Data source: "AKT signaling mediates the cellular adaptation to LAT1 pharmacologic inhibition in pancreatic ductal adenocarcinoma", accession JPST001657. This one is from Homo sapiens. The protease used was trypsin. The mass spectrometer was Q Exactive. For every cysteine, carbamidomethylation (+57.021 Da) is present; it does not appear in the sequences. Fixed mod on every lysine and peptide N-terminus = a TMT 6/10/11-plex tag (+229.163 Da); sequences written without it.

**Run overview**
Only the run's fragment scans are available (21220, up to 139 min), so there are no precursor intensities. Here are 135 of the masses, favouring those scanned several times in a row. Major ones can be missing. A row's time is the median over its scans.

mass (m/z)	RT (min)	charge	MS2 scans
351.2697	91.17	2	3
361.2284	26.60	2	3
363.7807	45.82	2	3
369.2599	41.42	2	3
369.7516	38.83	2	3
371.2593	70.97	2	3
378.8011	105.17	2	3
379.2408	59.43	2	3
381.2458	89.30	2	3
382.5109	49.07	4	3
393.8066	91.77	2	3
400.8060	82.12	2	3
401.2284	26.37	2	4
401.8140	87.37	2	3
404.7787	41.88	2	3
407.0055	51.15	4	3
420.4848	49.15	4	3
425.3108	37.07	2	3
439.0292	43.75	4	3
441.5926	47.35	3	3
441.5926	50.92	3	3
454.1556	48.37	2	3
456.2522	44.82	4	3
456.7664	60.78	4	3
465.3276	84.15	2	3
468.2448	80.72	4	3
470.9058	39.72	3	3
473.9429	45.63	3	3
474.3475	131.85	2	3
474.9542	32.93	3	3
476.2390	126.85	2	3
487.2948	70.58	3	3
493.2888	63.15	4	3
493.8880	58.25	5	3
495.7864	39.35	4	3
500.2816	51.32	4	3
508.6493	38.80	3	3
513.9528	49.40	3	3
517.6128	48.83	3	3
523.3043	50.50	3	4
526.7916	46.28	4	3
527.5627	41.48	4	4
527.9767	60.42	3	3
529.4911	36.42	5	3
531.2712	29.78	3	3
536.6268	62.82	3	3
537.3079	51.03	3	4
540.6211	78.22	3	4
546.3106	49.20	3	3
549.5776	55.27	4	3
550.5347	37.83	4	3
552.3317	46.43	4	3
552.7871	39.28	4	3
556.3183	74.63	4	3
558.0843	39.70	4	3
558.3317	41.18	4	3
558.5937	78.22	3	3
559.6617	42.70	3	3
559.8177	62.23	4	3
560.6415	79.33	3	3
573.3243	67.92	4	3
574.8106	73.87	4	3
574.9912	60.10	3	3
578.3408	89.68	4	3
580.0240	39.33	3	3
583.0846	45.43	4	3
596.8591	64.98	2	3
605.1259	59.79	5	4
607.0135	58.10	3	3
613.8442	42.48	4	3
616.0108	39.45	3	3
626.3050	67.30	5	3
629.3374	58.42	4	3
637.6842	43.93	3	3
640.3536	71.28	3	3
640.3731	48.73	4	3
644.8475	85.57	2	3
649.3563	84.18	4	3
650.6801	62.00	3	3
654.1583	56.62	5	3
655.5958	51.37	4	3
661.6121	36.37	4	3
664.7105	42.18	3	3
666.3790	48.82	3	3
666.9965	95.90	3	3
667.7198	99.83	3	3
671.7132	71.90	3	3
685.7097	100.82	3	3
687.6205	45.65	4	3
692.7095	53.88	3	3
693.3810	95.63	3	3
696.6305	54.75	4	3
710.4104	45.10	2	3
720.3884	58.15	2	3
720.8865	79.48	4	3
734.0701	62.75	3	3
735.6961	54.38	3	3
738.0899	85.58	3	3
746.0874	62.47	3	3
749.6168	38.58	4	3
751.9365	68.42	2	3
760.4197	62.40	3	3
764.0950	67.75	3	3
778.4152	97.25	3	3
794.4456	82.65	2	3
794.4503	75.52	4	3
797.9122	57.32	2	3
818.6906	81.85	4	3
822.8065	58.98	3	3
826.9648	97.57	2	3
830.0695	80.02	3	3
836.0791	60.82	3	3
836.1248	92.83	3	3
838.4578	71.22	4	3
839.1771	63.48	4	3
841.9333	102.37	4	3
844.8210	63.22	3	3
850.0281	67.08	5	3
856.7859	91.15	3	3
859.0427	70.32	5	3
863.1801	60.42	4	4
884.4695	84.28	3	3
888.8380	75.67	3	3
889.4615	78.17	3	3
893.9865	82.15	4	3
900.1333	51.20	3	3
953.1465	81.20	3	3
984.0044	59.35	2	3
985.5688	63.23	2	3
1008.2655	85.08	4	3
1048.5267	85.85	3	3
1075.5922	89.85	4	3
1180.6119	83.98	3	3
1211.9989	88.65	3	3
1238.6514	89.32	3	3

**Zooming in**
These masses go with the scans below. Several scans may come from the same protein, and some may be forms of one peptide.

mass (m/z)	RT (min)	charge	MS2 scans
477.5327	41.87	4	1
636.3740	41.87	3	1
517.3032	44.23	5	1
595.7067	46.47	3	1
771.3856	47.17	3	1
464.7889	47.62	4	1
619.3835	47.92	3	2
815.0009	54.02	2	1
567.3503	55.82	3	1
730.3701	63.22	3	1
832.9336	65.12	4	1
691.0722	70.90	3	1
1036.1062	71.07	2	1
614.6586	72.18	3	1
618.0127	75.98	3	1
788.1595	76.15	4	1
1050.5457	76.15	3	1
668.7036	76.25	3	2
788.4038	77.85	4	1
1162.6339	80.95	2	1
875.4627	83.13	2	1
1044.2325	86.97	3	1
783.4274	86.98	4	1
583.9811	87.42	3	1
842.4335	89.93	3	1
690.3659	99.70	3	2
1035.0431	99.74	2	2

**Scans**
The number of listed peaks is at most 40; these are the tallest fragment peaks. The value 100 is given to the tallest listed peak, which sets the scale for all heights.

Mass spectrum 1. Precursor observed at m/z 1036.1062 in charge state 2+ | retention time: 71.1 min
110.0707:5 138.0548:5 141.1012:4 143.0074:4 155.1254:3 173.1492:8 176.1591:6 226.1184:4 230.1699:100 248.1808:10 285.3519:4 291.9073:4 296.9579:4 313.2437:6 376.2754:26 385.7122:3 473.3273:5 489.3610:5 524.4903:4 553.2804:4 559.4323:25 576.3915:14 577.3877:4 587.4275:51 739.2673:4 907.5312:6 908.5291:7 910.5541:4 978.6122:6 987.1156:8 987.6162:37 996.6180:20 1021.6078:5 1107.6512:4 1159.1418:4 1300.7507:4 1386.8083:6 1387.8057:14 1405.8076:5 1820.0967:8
Sequence: KPS[Phospho]ISITTESLK (good, 95%)
Ion assignments: 230.1699 (intact tag), 376.2754 (y1), 489.3610 (y2), 559.4323 (a1), 576.3915 (y3), 587.4275 (b1), 907.5312 (y6), 908.5291 (y6 isotope), 987.1156 (precursor-H3PO4++), 1107.6512 (y8), 1386.8083 (y11-H3PO4)

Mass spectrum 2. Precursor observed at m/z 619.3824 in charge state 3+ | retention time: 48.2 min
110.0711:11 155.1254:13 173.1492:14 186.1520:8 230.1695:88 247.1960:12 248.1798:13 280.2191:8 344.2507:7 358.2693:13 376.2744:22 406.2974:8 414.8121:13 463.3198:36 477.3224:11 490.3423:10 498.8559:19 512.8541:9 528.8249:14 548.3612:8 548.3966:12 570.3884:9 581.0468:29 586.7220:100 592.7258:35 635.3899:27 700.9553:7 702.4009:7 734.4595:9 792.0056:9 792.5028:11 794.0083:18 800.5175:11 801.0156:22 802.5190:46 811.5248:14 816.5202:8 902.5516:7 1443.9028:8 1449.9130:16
Sequence: RKIS[Phospho]VVSATK (firm, 99%)
Ion assignments: 230.1695 (intact tag), 376.2744 (y1), 463.3198 (b4-H3PO4++), 477.3224 (y2), 512.8541 (b5-H3PO4++), 548.3612 (y3), 586.7220 (precursor-H3PO4+++), 635.3899 (y4), 734.4595 (y5), 902.5516 (y7-H3PO4)

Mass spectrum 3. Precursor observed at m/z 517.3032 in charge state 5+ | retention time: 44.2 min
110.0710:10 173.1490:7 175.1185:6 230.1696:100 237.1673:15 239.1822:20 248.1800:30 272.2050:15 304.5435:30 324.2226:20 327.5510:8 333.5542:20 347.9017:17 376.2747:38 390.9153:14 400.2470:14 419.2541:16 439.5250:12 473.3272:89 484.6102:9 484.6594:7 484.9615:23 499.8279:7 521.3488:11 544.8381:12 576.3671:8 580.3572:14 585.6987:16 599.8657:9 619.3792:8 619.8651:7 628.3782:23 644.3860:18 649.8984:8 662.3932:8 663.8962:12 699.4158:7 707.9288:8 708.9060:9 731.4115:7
Sequence: unassigned

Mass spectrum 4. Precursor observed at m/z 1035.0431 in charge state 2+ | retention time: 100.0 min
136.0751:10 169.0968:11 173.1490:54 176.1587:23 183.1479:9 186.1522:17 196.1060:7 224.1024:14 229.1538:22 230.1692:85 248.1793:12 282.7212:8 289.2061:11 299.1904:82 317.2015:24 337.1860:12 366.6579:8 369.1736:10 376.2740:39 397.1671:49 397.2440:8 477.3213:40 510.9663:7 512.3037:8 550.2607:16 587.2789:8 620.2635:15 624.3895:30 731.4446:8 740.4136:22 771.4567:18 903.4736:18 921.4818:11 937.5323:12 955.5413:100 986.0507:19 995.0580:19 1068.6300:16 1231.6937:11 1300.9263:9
Sequence: S[Phospho]PGSISYLPSFFTK (firm, 98%)
Ion assignments: 136.0751 (imm. Y), 230.1692 (intact tag), 369.1736 (a1), 376.2740 (y1), 397.1671 (b1), 477.3213 (y2), 620.2635 (b4-H2O), 624.3895 (y3), 740.4136 (b6-H3PO4), 771.4567 (y4), 903.4736 (b7-H3PO4), 937.5323 (y6-H2O), 955.5413 (y6), 986.0507 (precursor-H3PO4++), 1068.6300 (y7), 1231.6937 (y8)

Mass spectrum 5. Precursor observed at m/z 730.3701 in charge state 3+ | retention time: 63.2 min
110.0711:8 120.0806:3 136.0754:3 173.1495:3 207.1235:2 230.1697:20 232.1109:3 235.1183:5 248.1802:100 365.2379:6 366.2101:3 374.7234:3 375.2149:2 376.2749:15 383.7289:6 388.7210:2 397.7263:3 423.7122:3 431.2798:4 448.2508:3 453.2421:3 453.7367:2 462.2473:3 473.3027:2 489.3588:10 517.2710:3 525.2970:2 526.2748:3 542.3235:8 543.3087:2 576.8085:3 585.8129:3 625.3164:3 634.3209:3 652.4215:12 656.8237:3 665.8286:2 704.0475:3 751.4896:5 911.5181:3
Sequence: SRS[Phospho]PHEAGFCVYLK (firm, 98%)
Ion assignments: 110.0711 (imm. H), 120.0806 (imm. F), 136.0754 (imm. Y), 230.1697 (intact tag), 376.2749 (y1), 388.7210 (b5-H3PO4++), 453.2421 (b6-H3PO4++), 473.3027 (b2), 489.3588 (y2), 517.2710 (b8-H3PO4++), 542.3235 (b3-H3PO4), 652.4215 (y3), 751.4896 (y4), 911.5181 (y5)

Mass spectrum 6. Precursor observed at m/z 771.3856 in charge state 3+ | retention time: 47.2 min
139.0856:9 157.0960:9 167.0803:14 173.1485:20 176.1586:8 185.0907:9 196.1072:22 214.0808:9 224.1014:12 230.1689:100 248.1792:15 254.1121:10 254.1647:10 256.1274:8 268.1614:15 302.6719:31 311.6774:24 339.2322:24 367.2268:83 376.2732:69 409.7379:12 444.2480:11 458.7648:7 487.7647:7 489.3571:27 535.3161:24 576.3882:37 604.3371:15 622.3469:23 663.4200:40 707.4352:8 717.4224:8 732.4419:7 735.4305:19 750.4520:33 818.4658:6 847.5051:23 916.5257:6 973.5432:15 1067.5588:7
Sequence: HPASLTSSGSSGS[Phospho]PSSSIK (good, 95%)
Ion assignments: 157.0960 (internal PS-CO), 167.0803 (internal PS-H2O), 185.0907 (internal PS), 230.1689 (intact tag), 256.1274 (internal PAS), 268.1614 (b3++), 302.6719 (b4-H2O++), 311.6774 (b4++), 339.2322 (a1), 367.2268 (b1), 376.2732 (y1), 409.7379 (b6-H2O++), 458.7648 (y7-H3PO4++), 489.3571 (y2), 535.3161 (b3), 576.3882 (y3), 604.3371 (b4-H2O), 622.3469 (b4), 663.4200 (y4), 707.4352 (a5), 717.4224 (b5-H2O), 732.4419 (y5-H2O), 735.4305 (b5), 750.4520 (y5), 818.4658 (b6-H2O), 847.5051 (y6), 916.5257 (y7-H3PO4), 973.5432 (y8-H3PO4), 1067.5588 (b9)

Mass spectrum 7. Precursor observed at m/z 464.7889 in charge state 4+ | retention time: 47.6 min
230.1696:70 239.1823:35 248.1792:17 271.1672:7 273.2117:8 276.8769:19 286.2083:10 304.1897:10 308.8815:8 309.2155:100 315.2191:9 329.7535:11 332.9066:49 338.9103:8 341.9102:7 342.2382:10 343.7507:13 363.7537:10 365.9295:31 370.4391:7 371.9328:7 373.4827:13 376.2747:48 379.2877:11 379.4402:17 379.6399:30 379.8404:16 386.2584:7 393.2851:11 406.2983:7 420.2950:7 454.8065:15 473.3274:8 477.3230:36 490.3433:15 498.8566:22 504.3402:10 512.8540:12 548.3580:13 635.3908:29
Same neutral mass as scan 2, at another charge. Recurring here: scan 2's y1, y2, y3 and y4.
Sequence: RKIS[Phospho]VVSATK (firm, 98%)
Ion assignments: 230.1696 (intact tag), 286.2083 (b3+++), 363.7537 (b2-NH3++), 376.2747 (y1), 420.2950 (b3-NH3++), 477.3230 (y2), 512.8540 (b5-H3PO4++), 548.3580 (y3), 635.3908 (y4)

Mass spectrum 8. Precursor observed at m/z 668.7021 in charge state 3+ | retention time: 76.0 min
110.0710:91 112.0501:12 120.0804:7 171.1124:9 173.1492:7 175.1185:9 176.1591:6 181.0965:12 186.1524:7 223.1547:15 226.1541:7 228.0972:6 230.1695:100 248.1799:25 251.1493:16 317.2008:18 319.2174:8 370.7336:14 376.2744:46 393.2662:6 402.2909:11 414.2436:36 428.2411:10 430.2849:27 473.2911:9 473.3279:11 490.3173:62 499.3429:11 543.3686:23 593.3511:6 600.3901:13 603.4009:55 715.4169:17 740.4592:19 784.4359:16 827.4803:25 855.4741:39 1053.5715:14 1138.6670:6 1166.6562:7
Sequence: SLLGDS[Phospho]APTLHLNK (firm, 98%)
Ion assignments: 110.0710 (imm. H), 171.1124 (internal LG), 223.1547 (internal LH-CO), 230.1695 (intact tag), 251.1493 (internal LH), 317.2008 (b1), 370.7336 (y4++), 376.2744 (y1), 402.2909 (a2), 430.2849 (b2), 473.2911 (y2-NH3), 490.3173 (y2), 543.3686 (b3), 600.3901 (b4), 603.4009 (y3), 715.4169 (b5), 740.4592 (y4), 784.4359 (b6-H3PO4), 855.4741 (b7-H3PO4), 1053.5715 (b9-H3PO4), 1166.6562 (b10-H3PO4)

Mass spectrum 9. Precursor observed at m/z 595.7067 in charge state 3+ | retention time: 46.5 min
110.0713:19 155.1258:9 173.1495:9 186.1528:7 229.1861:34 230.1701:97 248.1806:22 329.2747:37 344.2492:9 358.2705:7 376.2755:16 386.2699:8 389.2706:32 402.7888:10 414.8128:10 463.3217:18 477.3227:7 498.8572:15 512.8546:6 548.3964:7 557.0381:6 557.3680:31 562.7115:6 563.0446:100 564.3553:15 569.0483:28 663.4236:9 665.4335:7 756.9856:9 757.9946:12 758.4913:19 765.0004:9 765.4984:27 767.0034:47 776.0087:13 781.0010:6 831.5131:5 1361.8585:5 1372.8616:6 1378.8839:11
Sequence: RKIS[Phospho]VVSTK (firm, 99%)
Ion assignments: 230.1701 (intact tag), 376.2755 (y1), 386.2699 (b1), 463.3217 (b4-H3PO4++), 477.3227 (y2), 512.8546 (b5-H3PO4++), 563.0446 (precursor-H3PO4+++), 564.3553 (y3), 663.4236 (y4), 831.5131 (y6-H3PO4)

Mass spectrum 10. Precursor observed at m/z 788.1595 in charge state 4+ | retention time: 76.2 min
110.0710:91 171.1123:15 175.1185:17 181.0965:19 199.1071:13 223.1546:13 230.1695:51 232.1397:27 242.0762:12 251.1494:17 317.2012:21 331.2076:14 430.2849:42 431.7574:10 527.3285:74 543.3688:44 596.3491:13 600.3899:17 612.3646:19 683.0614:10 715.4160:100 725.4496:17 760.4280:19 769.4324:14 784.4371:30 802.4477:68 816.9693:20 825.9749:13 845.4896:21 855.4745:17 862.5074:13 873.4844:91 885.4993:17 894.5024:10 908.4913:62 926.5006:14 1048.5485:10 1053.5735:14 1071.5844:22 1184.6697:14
Relative to scan 8, the neutral mass is about 1145.52 Da heavier. The peaks in common include scan 8's b1, b2, b3, b4 and b5.
Sequence: SLLGDSAPTLHLNKGT[Phospho]PSQS[Phospho]PVVGR (tentative, 50%); or SLLGDSAPT[Phospho]LHLNKGTPSQS[Phospho]PVVGR (tentative, 40%)
Ion assignments (best match): 110.0710 (imm. H), 171.1123 (internal LG), 175.1185 (y1), 181.0965 (internal PT-H2O), 199.1071 (internal PT), 223.1546 (internal LH-CO), 230.1695 (intact tag), 232.1397 (y2), 251.1494 (internal LH), 317.2012 (b1), 331.2076 (y3), 430.2849 (b2), 527.3285 (y5), 543.3688 (b3), 596.3491 (y6-H3PO4), 600.3899 (b4), 715.4160 (b5), 784.4371 (b6-H2O), 802.4477 (b6), 845.4896 (a7), 855.4745 (b7-H2O), 873.4844 (b7), 908.4913 (y9-H3PO4), 1053.5735 (b9-H2O), 1071.5844 (b9), 1184.6697 (b10)

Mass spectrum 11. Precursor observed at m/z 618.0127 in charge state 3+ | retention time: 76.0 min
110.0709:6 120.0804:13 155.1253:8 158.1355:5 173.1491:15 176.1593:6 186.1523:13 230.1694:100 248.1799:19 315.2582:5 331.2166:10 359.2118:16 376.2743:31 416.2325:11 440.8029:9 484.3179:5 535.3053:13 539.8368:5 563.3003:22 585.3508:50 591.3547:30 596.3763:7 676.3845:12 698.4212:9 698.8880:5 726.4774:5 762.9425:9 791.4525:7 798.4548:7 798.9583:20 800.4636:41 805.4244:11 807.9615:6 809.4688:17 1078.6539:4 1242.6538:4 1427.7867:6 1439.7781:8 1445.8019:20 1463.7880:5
Sequence: EGFLES[Phospho]FKK (firm, 99%)
Ion assignments: 120.0804 (imm. F), 230.1694 (intact tag), 331.2166 (a1), 359.2118 (b1), 376.2743 (y1), 416.2325 (b2), 440.8029 (y3++), 535.3053 (a3), 539.8368 (y5-H3PO4++), 563.3003 (b3), 585.3508 (precursor-H3PO4+++), 596.3763 (y6-H3PO4++), 676.3845 (b4), 698.4212 (y8-H3PO4++), 805.4244 (b5), 1078.6539 (y5-H3PO4)

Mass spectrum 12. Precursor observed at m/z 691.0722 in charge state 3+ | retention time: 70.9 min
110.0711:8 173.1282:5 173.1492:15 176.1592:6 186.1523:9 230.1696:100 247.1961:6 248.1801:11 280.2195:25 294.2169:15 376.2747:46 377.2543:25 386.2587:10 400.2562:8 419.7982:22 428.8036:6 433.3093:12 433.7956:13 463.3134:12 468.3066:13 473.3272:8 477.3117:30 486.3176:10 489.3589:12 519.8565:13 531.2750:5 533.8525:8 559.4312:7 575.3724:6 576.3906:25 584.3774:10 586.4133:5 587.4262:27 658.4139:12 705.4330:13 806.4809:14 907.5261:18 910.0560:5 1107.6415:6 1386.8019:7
The same neutral mass as scan 1, in a different charge state and at about the same time. Shared peaks include that scan's b1, y1, y2, y3, y6 and y8.
Sequence: KPS[Phospho]ISITTESLK (firm, 98%)
Ion assignments: 230.1696 (intact tag), 294.2169 (b1++), 376.2747 (y1), 377.2543 (b3-H3PO4++), 433.7956 (b4-H3PO4++), 477.3117 (b5-H3PO4++), 489.3589 (y2), 533.8525 (b6-H3PO4++), 559.4312 (a1), 576.3906 (y3), 584.3774 (b7-H3PO4++), 587.4262 (b1), 658.4139 (precursor-H3PO4+++), 705.4330 (y4), 806.4809 (y5), 907.5261 (y6), 1107.6415 (y8), 1386.8019 (y11-H3PO4)

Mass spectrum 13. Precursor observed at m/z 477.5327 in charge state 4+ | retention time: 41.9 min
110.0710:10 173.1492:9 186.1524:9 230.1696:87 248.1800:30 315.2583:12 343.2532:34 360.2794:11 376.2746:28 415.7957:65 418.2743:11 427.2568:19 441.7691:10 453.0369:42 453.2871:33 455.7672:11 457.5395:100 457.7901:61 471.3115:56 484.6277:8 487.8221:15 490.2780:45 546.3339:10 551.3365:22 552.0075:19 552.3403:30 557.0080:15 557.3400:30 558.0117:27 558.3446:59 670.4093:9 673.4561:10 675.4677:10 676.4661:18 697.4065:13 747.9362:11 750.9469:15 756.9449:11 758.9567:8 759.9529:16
Sequence: LQPERGS[Phospho]PKK (firm, 99%)
Ion assignments: 230.1696 (intact tag), 315.2583 (a1), 343.2532 (b1), 376.2746 (y1), 415.7957 (y3++), 427.2568 (b5++), 453.0369 (precursor-H3PO4++++), 453.2871 (precursor-H3PO4++++ isotope), 455.7672 (b6++), 471.3115 (b2), 490.2780 (b7-H3PO4++), 551.3365 (b3-NH3), 697.4065 (b4)

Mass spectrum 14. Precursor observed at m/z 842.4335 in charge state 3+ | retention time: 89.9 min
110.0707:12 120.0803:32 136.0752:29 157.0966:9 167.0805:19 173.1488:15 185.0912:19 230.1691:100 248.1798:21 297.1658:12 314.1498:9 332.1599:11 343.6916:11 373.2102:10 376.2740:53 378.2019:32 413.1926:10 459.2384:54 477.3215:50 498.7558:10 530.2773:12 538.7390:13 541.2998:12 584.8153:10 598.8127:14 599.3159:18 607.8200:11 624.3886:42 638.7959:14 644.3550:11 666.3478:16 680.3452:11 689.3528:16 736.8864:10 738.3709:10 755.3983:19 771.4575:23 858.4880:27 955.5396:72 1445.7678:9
Against scan 4, the neutral mass is about 456.21 Da heavier. Recurring here: scan 4's y1, y2, y3, y4 and y6.
Sequence: NDARS[Phospho]PGSISYLPSFFTK (firm, 98%)
Ion assignments: 120.0803 (imm. F), 136.0752 (imm. Y), 157.0966 (internal PS-CO), 167.0805 (internal PS-H2O), 185.0912 (internal PS), 230.1691 (intact tag), 314.1498 (internal PSF-H2O), 332.1599 (internal PSF), 343.6916 (b4++), 376.2740 (y1), 378.2019 (b5-H3PO4++), 459.2384 (b2), 477.3215 (y2), 498.7558 (b8-H3PO4++), 530.2773 (b3), 538.7390 (b8-H2O++), 598.8127 (b10-H3PO4++), 599.3159 (b10-H3PO4++ isotope), 624.3886 (y3), 638.7959 (b10-H2O++), 680.3452 (b11-H3PO4++), 736.8864 (b12-H3PO4++), 755.3983 (b5-H3PO4), 771.4575 (y4), 858.4880 (y5), 955.5396 (y6)

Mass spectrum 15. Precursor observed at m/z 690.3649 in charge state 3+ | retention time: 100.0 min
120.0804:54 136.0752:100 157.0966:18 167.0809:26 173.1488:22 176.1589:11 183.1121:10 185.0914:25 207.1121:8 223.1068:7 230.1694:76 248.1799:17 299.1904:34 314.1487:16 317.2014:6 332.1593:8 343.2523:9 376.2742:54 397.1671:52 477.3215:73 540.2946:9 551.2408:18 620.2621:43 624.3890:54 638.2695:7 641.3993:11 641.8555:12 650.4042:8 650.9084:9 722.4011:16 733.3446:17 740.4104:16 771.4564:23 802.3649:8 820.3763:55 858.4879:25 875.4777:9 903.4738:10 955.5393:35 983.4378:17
The same neutral mass as scan 4, at another charge and at about the same time. Recurring here: scan 4's b1, y1, y2, y3, y4 and y6.
Sequence: S[Phospho]PGSISYLPSFFTK (firm, 99%)
Ion assignments: 120.0804 (imm. F), 136.0752 (imm. Y), 157.0966 (internal PS-CO), 167.0809 (internal PS-H2O), 185.0914 (internal PS), 230.1694 (intact tag), 314.1487 (internal PSF-H2O), 332.1593 (internal PSF), 376.2742 (y1), 397.1671 (b1), 477.3215 (y2), 540.2946 (b4-H3PO4), 551.2408 (b3), 620.2621 (b4-H2O), 624.3890 (y3), 638.2695 (b4), 733.3446 (b5-H2O), 740.4104 (b6-H3PO4), 771.4564 (y4), 820.3763 (b6-H2O), 858.4879 (y5), 903.4738 (b7-H3PO4), 955.5393 (y6), 983.4378 (b7-H2O)

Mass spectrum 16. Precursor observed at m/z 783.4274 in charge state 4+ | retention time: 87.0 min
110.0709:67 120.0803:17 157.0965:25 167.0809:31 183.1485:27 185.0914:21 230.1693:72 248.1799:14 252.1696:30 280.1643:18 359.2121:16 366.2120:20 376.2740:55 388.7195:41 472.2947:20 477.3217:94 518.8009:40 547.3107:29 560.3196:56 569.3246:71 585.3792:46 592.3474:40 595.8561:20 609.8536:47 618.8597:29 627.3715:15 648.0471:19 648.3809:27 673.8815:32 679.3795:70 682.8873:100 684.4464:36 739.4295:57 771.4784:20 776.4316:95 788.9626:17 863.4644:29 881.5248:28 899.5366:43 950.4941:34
Sequence: ELLVSQHTVQLVGGLS[Phospho]PLSSPSDTK (firm, 98%)
Ion assignments: 110.0709 (imm. H), 157.0965 (internal VG), 167.0809 (internal SP-H2O), 185.0914 (internal SP), 230.1693 (intact tag), 359.2121 (b1), 376.2740 (y1), 388.7195 (y5++), 472.2947 (b2), 477.3217 (y2), 518.8009 (b7++), 560.3196 (b8-H2O++), 569.3246 (b8++), 585.3792 (b3), 592.3474 (y3), 609.8536 (b9-H2O++), 618.8597 (b9++), 673.8815 (b10-H2O++), 679.3795 (y4), 682.8873 (b10++), 684.4464 (b4), 739.4295 (b11++), 771.4784 (b5), 776.4316 (y5), 788.9626 (b12++), 863.4644 (y6), 881.5248 (b6-H2O), 899.5366 (b6), 950.4941 (y7)

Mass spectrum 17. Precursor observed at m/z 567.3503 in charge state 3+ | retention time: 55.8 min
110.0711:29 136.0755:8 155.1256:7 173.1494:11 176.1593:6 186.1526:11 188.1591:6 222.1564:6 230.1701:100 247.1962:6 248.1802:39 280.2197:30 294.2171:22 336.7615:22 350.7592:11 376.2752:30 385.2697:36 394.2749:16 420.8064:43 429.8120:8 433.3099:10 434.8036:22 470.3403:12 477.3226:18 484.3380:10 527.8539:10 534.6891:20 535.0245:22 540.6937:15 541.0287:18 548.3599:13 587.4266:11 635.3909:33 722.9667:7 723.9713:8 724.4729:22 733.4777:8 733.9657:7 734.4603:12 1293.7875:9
Relative to scan 2, the neutral mass is about 156.10 Da lighter. Shared peaks include scan 2's y1, y2, y3, y4 and y5.
Sequence: KIS[Phospho]VVSATK (firm, 99%)
Ion assignments: 230.1701 (intact tag), 294.2171 (b1++), 350.7592 (b2++), 376.2752 (y1), 385.2697 (b3-H3PO4++), 434.8036 (b4-H3PO4++), 477.3226 (y2), 484.3380 (b5-H3PO4++), 527.8539 (b6-H3PO4++), 534.6891 (precursor-H3PO4+++), 535.0245 (precursor-H3PO4+++ isotope), 548.3599 (y3), 587.4266 (b1), 635.3909 (y4), 734.4603 (y5)

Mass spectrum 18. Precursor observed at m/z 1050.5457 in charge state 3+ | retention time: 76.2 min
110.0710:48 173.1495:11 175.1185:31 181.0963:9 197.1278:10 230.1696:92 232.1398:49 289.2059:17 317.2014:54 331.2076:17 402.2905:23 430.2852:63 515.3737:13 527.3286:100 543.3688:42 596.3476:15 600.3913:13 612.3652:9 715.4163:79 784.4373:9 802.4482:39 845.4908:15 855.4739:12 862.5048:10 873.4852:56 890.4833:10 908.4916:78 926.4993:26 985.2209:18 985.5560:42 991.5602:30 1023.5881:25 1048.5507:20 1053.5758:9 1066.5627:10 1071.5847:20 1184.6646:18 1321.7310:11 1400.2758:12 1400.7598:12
Against scan 8, the neutral mass is about 1145.53 Da heavier. Shared peaks include scan 8's b1, b2, b3, b4 and b5.
Sequence: SLLGDSAPTLHLNKGT[Phospho]PSQS[Phospho]PVVGR (firm, 98%)
Ion assignments: 110.0710 (imm. H), 175.1185 (y1), 197.1278 (internal PV), 230.1696 (intact tag), 232.1398 (y2), 289.2059 (a1), 317.2014 (b1), 331.2076 (y3), 402.2905 (a2), 430.2852 (b2), 515.3737 (a3), 527.3286 (y5), 543.3688 (b3), 596.3476 (y6-H3PO4), 600.3913 (b4), 715.4163 (b5), 784.4373 (b6-H2O), 802.4482 (b6), 845.4908 (a7), 855.4739 (b7-H2O), 873.4852 (b7), 908.4916 (y9-H3PO4), 1023.5881 (b16-H3PO4++), 1053.5758 (b9-H2O), 1071.5847 (b9), 1184.6646 (b10), 1321.7310 (b11)

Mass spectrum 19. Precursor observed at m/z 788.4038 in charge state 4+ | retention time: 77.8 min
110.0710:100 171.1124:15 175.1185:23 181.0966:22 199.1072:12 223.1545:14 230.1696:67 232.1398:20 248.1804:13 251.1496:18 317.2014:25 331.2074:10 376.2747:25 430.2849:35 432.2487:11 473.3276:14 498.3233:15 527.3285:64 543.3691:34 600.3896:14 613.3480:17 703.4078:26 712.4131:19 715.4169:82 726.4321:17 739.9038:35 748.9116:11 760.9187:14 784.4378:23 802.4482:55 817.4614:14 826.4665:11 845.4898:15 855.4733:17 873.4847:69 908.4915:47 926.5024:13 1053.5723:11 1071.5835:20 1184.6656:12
Sequence: SLLGDSAPTLHLNKGT[Phospho]PSQS[Phospho]PVVGR via the M+1 peak (fair, 70%); or SLLGDSAPTLHLN[Deamidated]KGT[Phospho]PS[Phospho]QSPVVGR (speculative, 15%); or SLLGDSAPTLHLNKGT[Phospho]PS[Phospho]QSPVVGR via the M+1 peak (speculative, 10%)
Ion assignments (best match): 110.0710 (imm. H), 171.1124 (internal LG), 175.1185 (y1), 181.0966 (internal PT-H2O), 199.1072 (internal PT), 223.1545 (internal LH-CO), 230.1696 (intact tag), 232.1398 (y2), 251.1496 (internal LH), 317.2014 (b1), 331.2074 (y3), 430.2849 (b2), 527.3285 (y5), 543.3691 (b3), 600.3896 (b4), 715.4169 (b5), 784.4378 (b6-H2O), 802.4482 (b6), 845.4898 (a7), 855.4733 (b7-H2O), 873.4847 (b7), 908.4915 (y9-H3PO4), 1053.5723 (b9-H2O), 1071.5835 (b9), 1184.6656 (b10)

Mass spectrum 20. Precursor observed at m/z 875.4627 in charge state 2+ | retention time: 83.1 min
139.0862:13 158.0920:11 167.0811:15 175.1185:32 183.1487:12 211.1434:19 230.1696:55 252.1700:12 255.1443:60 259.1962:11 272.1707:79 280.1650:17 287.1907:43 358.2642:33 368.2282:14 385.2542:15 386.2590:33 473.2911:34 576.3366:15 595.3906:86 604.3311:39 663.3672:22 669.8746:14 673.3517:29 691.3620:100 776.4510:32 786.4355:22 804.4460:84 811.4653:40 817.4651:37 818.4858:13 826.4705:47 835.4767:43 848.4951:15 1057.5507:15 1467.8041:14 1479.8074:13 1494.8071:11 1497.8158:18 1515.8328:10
Sequence: GVSMSLPSS[Phospho]PLLPR (fair, 80%); or GVSMSLPS[Phospho]SPLLPR (speculative, 15%)
Ion assignments (best match): 158.0920 (y1-NH3), 175.1185 (y1), 183.1487 (internal LP-CO), 211.1434 (internal LP), 230.1696 (intact tag), 255.1443 (y2-NH3), 259.1962 (a1), 272.1707 (y2), 287.1907 (b1), 358.2642 (a2), 368.2282 (y3-NH3), 385.2542 (y3), 386.2590 (b2), 473.2911 (b3), 576.3366 (a4), 595.3906 (y5), 604.3311 (b4), 663.3672 (a5), 673.3517 (b5-H2O), 691.3620 (b5), 776.4510 (a6), 786.4355 (b6-H2O), 804.4460 (b6), 826.4705 (precursor-H3PO4++), 848.4951 (y8-H3PO4), 1057.5507 (b9-H3PO4)

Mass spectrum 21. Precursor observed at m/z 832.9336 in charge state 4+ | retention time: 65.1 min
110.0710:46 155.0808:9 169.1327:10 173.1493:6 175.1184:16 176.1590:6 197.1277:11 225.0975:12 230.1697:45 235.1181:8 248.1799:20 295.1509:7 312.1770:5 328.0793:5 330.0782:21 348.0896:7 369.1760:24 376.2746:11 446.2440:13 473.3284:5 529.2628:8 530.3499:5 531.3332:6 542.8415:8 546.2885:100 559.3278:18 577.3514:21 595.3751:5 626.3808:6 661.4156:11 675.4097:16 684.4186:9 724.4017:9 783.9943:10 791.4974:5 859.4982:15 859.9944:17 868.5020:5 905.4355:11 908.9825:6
Sequence: ESIPAKS[Phospho]PVPGVDPVVSHSPFDPHHR via the M+2 peak (fair, 80%); or ESIPAKSPVPGVDPVVSHS[Phospho]PFDPHHR via the M+2 peak (speculative, 5%)
Ion assignments (best match): 110.0710 (imm. H), 155.0808 (internal PG), 169.1327 (internal PV-CO), 175.1184 (y1), 197.1277 (internal PV), 225.0975 (internal SH), 230.1697 (intact tag), 235.1181 (internal PH), 295.1509 (y2-NH3), 312.1770 (y2), 369.1760 (internal PGVD), 446.2440 (b2), 529.2628 (y4-NH3), 531.3332 (a3), 542.8415 (b6++), 546.2885 (y4), 559.3278 (b3), 577.3514 (b7-H3PO4++), 675.4097 (b9-H3PO4++), 724.4017 (b9++), 859.4982 (b13-H3PO4++), 859.9944 (b13-H3PO4++ isotope), 905.4355 (y7)

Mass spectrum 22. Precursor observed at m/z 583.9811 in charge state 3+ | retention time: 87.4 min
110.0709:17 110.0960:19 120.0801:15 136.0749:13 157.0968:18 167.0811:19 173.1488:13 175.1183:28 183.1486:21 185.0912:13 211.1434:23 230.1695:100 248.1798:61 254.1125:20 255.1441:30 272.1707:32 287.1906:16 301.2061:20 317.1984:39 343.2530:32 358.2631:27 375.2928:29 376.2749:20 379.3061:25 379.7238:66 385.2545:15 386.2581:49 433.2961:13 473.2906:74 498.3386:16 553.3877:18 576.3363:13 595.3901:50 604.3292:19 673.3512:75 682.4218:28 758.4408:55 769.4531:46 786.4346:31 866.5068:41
Sequence: GVSMS[Phospho]LPSSPLLPR (good, 90%)
Ion assignments: 157.0968 (internal PS-CO), 167.0811 (internal PS-H2O), 175.1183 (y1), 183.1486 (internal LP-CO), 185.0912 (internal PS), 211.1434 (internal LP), 230.1695 (intact tag), 255.1441 (y2-NH3), 272.1707 (y2), 287.1906 (b1), 358.2631 (a2), 385.2545 (y3), 386.2581 (b2), 473.2906 (b3), 498.3386 (y4), 576.3363 (a4), 595.3901 (y5), 604.3292 (b4), 673.3512 (b5-H3PO4), 682.4218 (y6), 769.4531 (y7), 786.4346 (b6-H3PO4), 866.5068 (y8)

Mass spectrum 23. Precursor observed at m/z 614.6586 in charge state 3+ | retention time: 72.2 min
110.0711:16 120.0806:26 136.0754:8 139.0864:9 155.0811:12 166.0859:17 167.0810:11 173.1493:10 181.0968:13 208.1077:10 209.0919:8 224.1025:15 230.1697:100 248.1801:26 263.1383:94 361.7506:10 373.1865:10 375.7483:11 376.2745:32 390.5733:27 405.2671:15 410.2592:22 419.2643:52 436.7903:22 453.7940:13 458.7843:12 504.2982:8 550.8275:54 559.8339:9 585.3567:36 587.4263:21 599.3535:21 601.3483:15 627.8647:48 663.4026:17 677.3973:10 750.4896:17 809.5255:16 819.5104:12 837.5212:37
Sequence: KYSPPS[Phospho]PGVQPF (good, 95%)
Ion assignments: 120.0806 (imm. F), 136.0754 (imm. Y), 155.0811 (internal PG), 166.0859 (y1), 230.1697 (intact tag), 263.1383 (y2), 373.1865 (y3-H2O), 375.7483 (b2++), 410.2592 (b3-H2O++), 419.2643 (b3++), 458.7843 (b4-H2O++), 550.8275 (b6-H3PO4++), 587.4263 (b1), 599.3535 (b7-H3PO4++), 627.8647 (b8-H3PO4++), 677.3973 (b9-H3PO4++), 750.4896 (b2), 809.5255 (a3), 819.5104 (b3-H2O), 837.5212 (b3)

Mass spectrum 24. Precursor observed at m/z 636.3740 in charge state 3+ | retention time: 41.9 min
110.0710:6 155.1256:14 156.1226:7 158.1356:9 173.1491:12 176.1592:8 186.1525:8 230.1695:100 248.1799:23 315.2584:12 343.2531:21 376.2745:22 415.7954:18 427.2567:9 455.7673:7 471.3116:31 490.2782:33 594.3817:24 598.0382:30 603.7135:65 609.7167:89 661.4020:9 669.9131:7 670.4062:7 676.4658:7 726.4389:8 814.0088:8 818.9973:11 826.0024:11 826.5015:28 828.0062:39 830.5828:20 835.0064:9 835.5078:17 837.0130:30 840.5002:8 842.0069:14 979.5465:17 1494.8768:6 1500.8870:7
Same neutral mass as scan 13, in a different charge state and at about the same time. The peaks in common include scan 13's b1, b2, b5++, b6++, y1 and y3++.
Sequence: LQPERGS[Phospho]PKK (firm, 99%)
Ion assignments: 230.1695 (intact tag), 315.2584 (a1), 343.2531 (b1), 376.2745 (y1), 415.7954 (y3++), 427.2567 (b5++), 455.7673 (b6++), 471.3116 (b2), 490.2782 (b7-H3PO4++), 603.7135 (precursor-H3PO4+++), 669.9131 (y8-H3PO4++), 830.5828 (y3), 979.5465 (b7-H3PO4)

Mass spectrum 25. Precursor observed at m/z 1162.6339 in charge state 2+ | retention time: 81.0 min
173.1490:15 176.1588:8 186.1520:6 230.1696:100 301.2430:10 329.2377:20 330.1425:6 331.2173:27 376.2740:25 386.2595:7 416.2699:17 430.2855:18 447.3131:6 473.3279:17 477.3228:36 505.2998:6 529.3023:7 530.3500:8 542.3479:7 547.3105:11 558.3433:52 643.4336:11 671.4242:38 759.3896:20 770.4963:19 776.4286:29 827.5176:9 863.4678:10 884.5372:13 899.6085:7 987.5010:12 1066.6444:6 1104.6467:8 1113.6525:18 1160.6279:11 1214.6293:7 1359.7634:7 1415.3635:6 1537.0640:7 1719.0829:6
Against scan 16, the neutral mass is about 806.43 Da lighter. Recurring here: that scan's y1, y2, y5 and y6.
Sequence: TVQLVGGLS[Phospho]PLSSPSDTK (firm, 99%)
Ion assignments: 230.1696 (intact tag), 331.2173 (b1), 376.2740 (y1), 430.2855 (b2), 477.3228 (y2), 530.3500 (a3), 558.3433 (b3), 643.4336 (a4), 671.4242 (b4), 770.4963 (b5), 776.4286 (y5), 827.5176 (b6), 863.4678 (y6), 884.5372 (b7), 1066.6444 (b9-H3PO4), 1160.6279 (y9)

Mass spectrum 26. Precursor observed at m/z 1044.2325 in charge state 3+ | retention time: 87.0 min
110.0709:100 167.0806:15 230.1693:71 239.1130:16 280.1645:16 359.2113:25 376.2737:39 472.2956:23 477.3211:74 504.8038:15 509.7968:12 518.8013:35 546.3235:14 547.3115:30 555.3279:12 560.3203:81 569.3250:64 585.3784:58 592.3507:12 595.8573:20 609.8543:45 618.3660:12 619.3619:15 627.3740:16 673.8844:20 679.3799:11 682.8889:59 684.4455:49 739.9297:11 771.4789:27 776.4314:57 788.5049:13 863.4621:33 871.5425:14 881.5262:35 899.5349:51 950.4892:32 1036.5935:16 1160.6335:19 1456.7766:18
The same neutral mass as scan 16, in a different charge state and at about the same time. The peaks in common include that scan's b10++, y1, y2, y3, y4, y5, y6 and y7.
Sequence: ELLVSQHTVQLVGGLS[Phospho]PLSSPSDTK (good, 85%); or ELLVSQHT[Phospho]VQLVGGLSPLSSPSDTK (speculative, 15%)
Ion assignments (best match): 110.0709 (imm. H), 230.1693 (intact tag), 239.1130 (internal HT), 359.2113 (b1), 376.2737 (y1), 472.2956 (b2), 477.3211 (y2), 509.7968 (b7-H2O++), 518.8013 (b7++), 560.3203 (b8-H2O++), 569.3250 (b8++), 585.3784 (b3), 592.3507 (y3), 609.8543 (b9-H2O++), 673.8844 (b10-H2O++), 679.3799 (y4), 682.8889 (b10++), 684.4455 (b4), 771.4789 (b5), 776.4314 (y5), 863.4621 (y6), 871.5425 (a6), 881.5262 (b6-H2O), 899.5349 (b6), 950.4892 (y7), 1036.5935 (b7), 1160.6335 (y9), 1456.7766 (y13-H3PO4)

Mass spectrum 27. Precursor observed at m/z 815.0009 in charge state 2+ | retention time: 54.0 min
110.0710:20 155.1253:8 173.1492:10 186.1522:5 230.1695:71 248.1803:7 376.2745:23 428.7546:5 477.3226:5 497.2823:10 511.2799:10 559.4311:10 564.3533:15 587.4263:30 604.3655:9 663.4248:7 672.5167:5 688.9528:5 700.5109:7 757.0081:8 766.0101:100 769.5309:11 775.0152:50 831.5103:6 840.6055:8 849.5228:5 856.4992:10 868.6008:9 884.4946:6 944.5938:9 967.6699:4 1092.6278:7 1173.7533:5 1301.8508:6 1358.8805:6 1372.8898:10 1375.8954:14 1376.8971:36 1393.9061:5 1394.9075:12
Against scan 9, the neutral mass is about 156.11 Da lighter. Shared peaks include scan 9's y1, y2, y3 and y4.
Sequence: KIS[Phospho]VVSTK (firm, 99%)
Ion assignments: 230.1695 (intact tag), 376.2745 (y1), 477.3226 (y2), 559.4311 (a1), 564.3533 (y3), 587.4263 (b1), 663.4248 (y4), 672.5167 (a2), 700.5109 (b2), 766.0101 (precursor-H3PO4++), 769.5309 (b3-H3PO4), 831.5103 (y6-H3PO4), 868.6008 (b4-H3PO4), 944.5938 (y7-H3PO4), 967.6699 (b5-H3PO4)

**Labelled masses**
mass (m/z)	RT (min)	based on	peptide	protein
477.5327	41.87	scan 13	LQPERGS[Phospho]PKK	ACIN1
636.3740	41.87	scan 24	LQPERGS[Phospho]PKK	ACIN1
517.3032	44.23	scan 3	no label	-
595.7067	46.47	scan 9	RKIS[Phospho]VVSTK	a variant or close relative of ACIN1
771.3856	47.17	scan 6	HPASLTSSGSSGS[Phospho]PSSSIK	TANC1
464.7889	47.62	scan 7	RKIS[Phospho]VVSATK	ACIN1
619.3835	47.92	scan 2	RKIS[Phospho]VVSATK	ACIN1
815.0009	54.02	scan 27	KIS[Phospho]VVSTK	a variant or close relative of ACIN1
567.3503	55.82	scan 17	KIS[Phospho]VVSATK	ACIN1
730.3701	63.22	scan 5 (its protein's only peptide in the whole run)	SRS[Phospho]PHEAGFCVYLK	RBM12 (rests on one peptide)
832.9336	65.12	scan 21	ESIPAKS[Phospho]PVPGVDPVVSHSPFDPHHR via the M+2 peak (site uncertain)	NCOR1
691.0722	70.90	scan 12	KPS[Phospho]ISITTESLK	ACIN1
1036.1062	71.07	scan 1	KPS[Phospho]ISITTESLK	ACIN1
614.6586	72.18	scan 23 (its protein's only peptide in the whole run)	KYSPPS[Phospho]PGVQPF	KLF3 (rests on one peptide)
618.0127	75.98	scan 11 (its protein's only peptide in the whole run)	EGFLES[Phospho]FKK	OXA1L (rests on one peptide)
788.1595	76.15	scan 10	SLLGDSAPTLHLNKGT[Phospho]PSQS[Phospho]PVVGR (site uncertain)	AGFG1
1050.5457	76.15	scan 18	SLLGDSAPTLHLNKGT[Phospho]PSQS[Phospho]PVVGR	AGFG1
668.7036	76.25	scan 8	SLLGDS[Phospho]APTLHLNK	AGFG1
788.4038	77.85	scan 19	SLLGDSAPTLHLNKGT[Phospho]PSQS[Phospho]PVVGR via the M+1 peak (modification uncertain)	AGFG1
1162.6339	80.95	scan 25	TVQLVGGLS[Phospho]PLSSPSDTK	ACIN1
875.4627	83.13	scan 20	GVSMSLPSS[Phospho]PLLPR (site uncertain)	TANC1
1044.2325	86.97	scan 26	ELLVSQHTVQLVGGLS[Phospho]PLSSPSDTK (site uncertain)	ACIN1
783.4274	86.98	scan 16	ELLVSQHTVQLVGGLS[Phospho]PLSSPSDTK	ACIN1
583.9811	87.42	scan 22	GVSMS[Phospho]LPSSPLLPR	TANC1
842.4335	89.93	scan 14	NDARS[Phospho]PGSISYLPSFFTK	NCOR1
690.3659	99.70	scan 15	S[Phospho]PGSISYLPSFFTK	NCOR1
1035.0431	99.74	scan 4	S[Phospho]PGSISYLPSFFTK	NCOR1

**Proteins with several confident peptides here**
- Scans 1, 2, 7, 9, 12, 13, 16, 17, 24, 25, 26 and 27: 8 peptides of Apoptotic chromatin condensation inducer in the nucleus (ACIN1, Q9UKV3) or of its close relatives.
- Scans 4, 14, 15 and 21: 3 peptides of Nuclear receptor corepressor 1 (NCOR1, O75376). These scans cover residues 1527-1552 and 2180-2197 of its 2440 residues.
- Scans 6, 20 and 22: 2 peptides of Protein TANC1 (TANC1, Q9C0D5). These scans cover residues 59-72 and 1656-1674 of its 1861 residues.
- Scans 8, 10, 18 and 19: 2 peptides of Arf-GAP domain and FG repeat-containing protein 1 (AGFG1, P52594). These scans cover residues 162-186 of its 562 residues.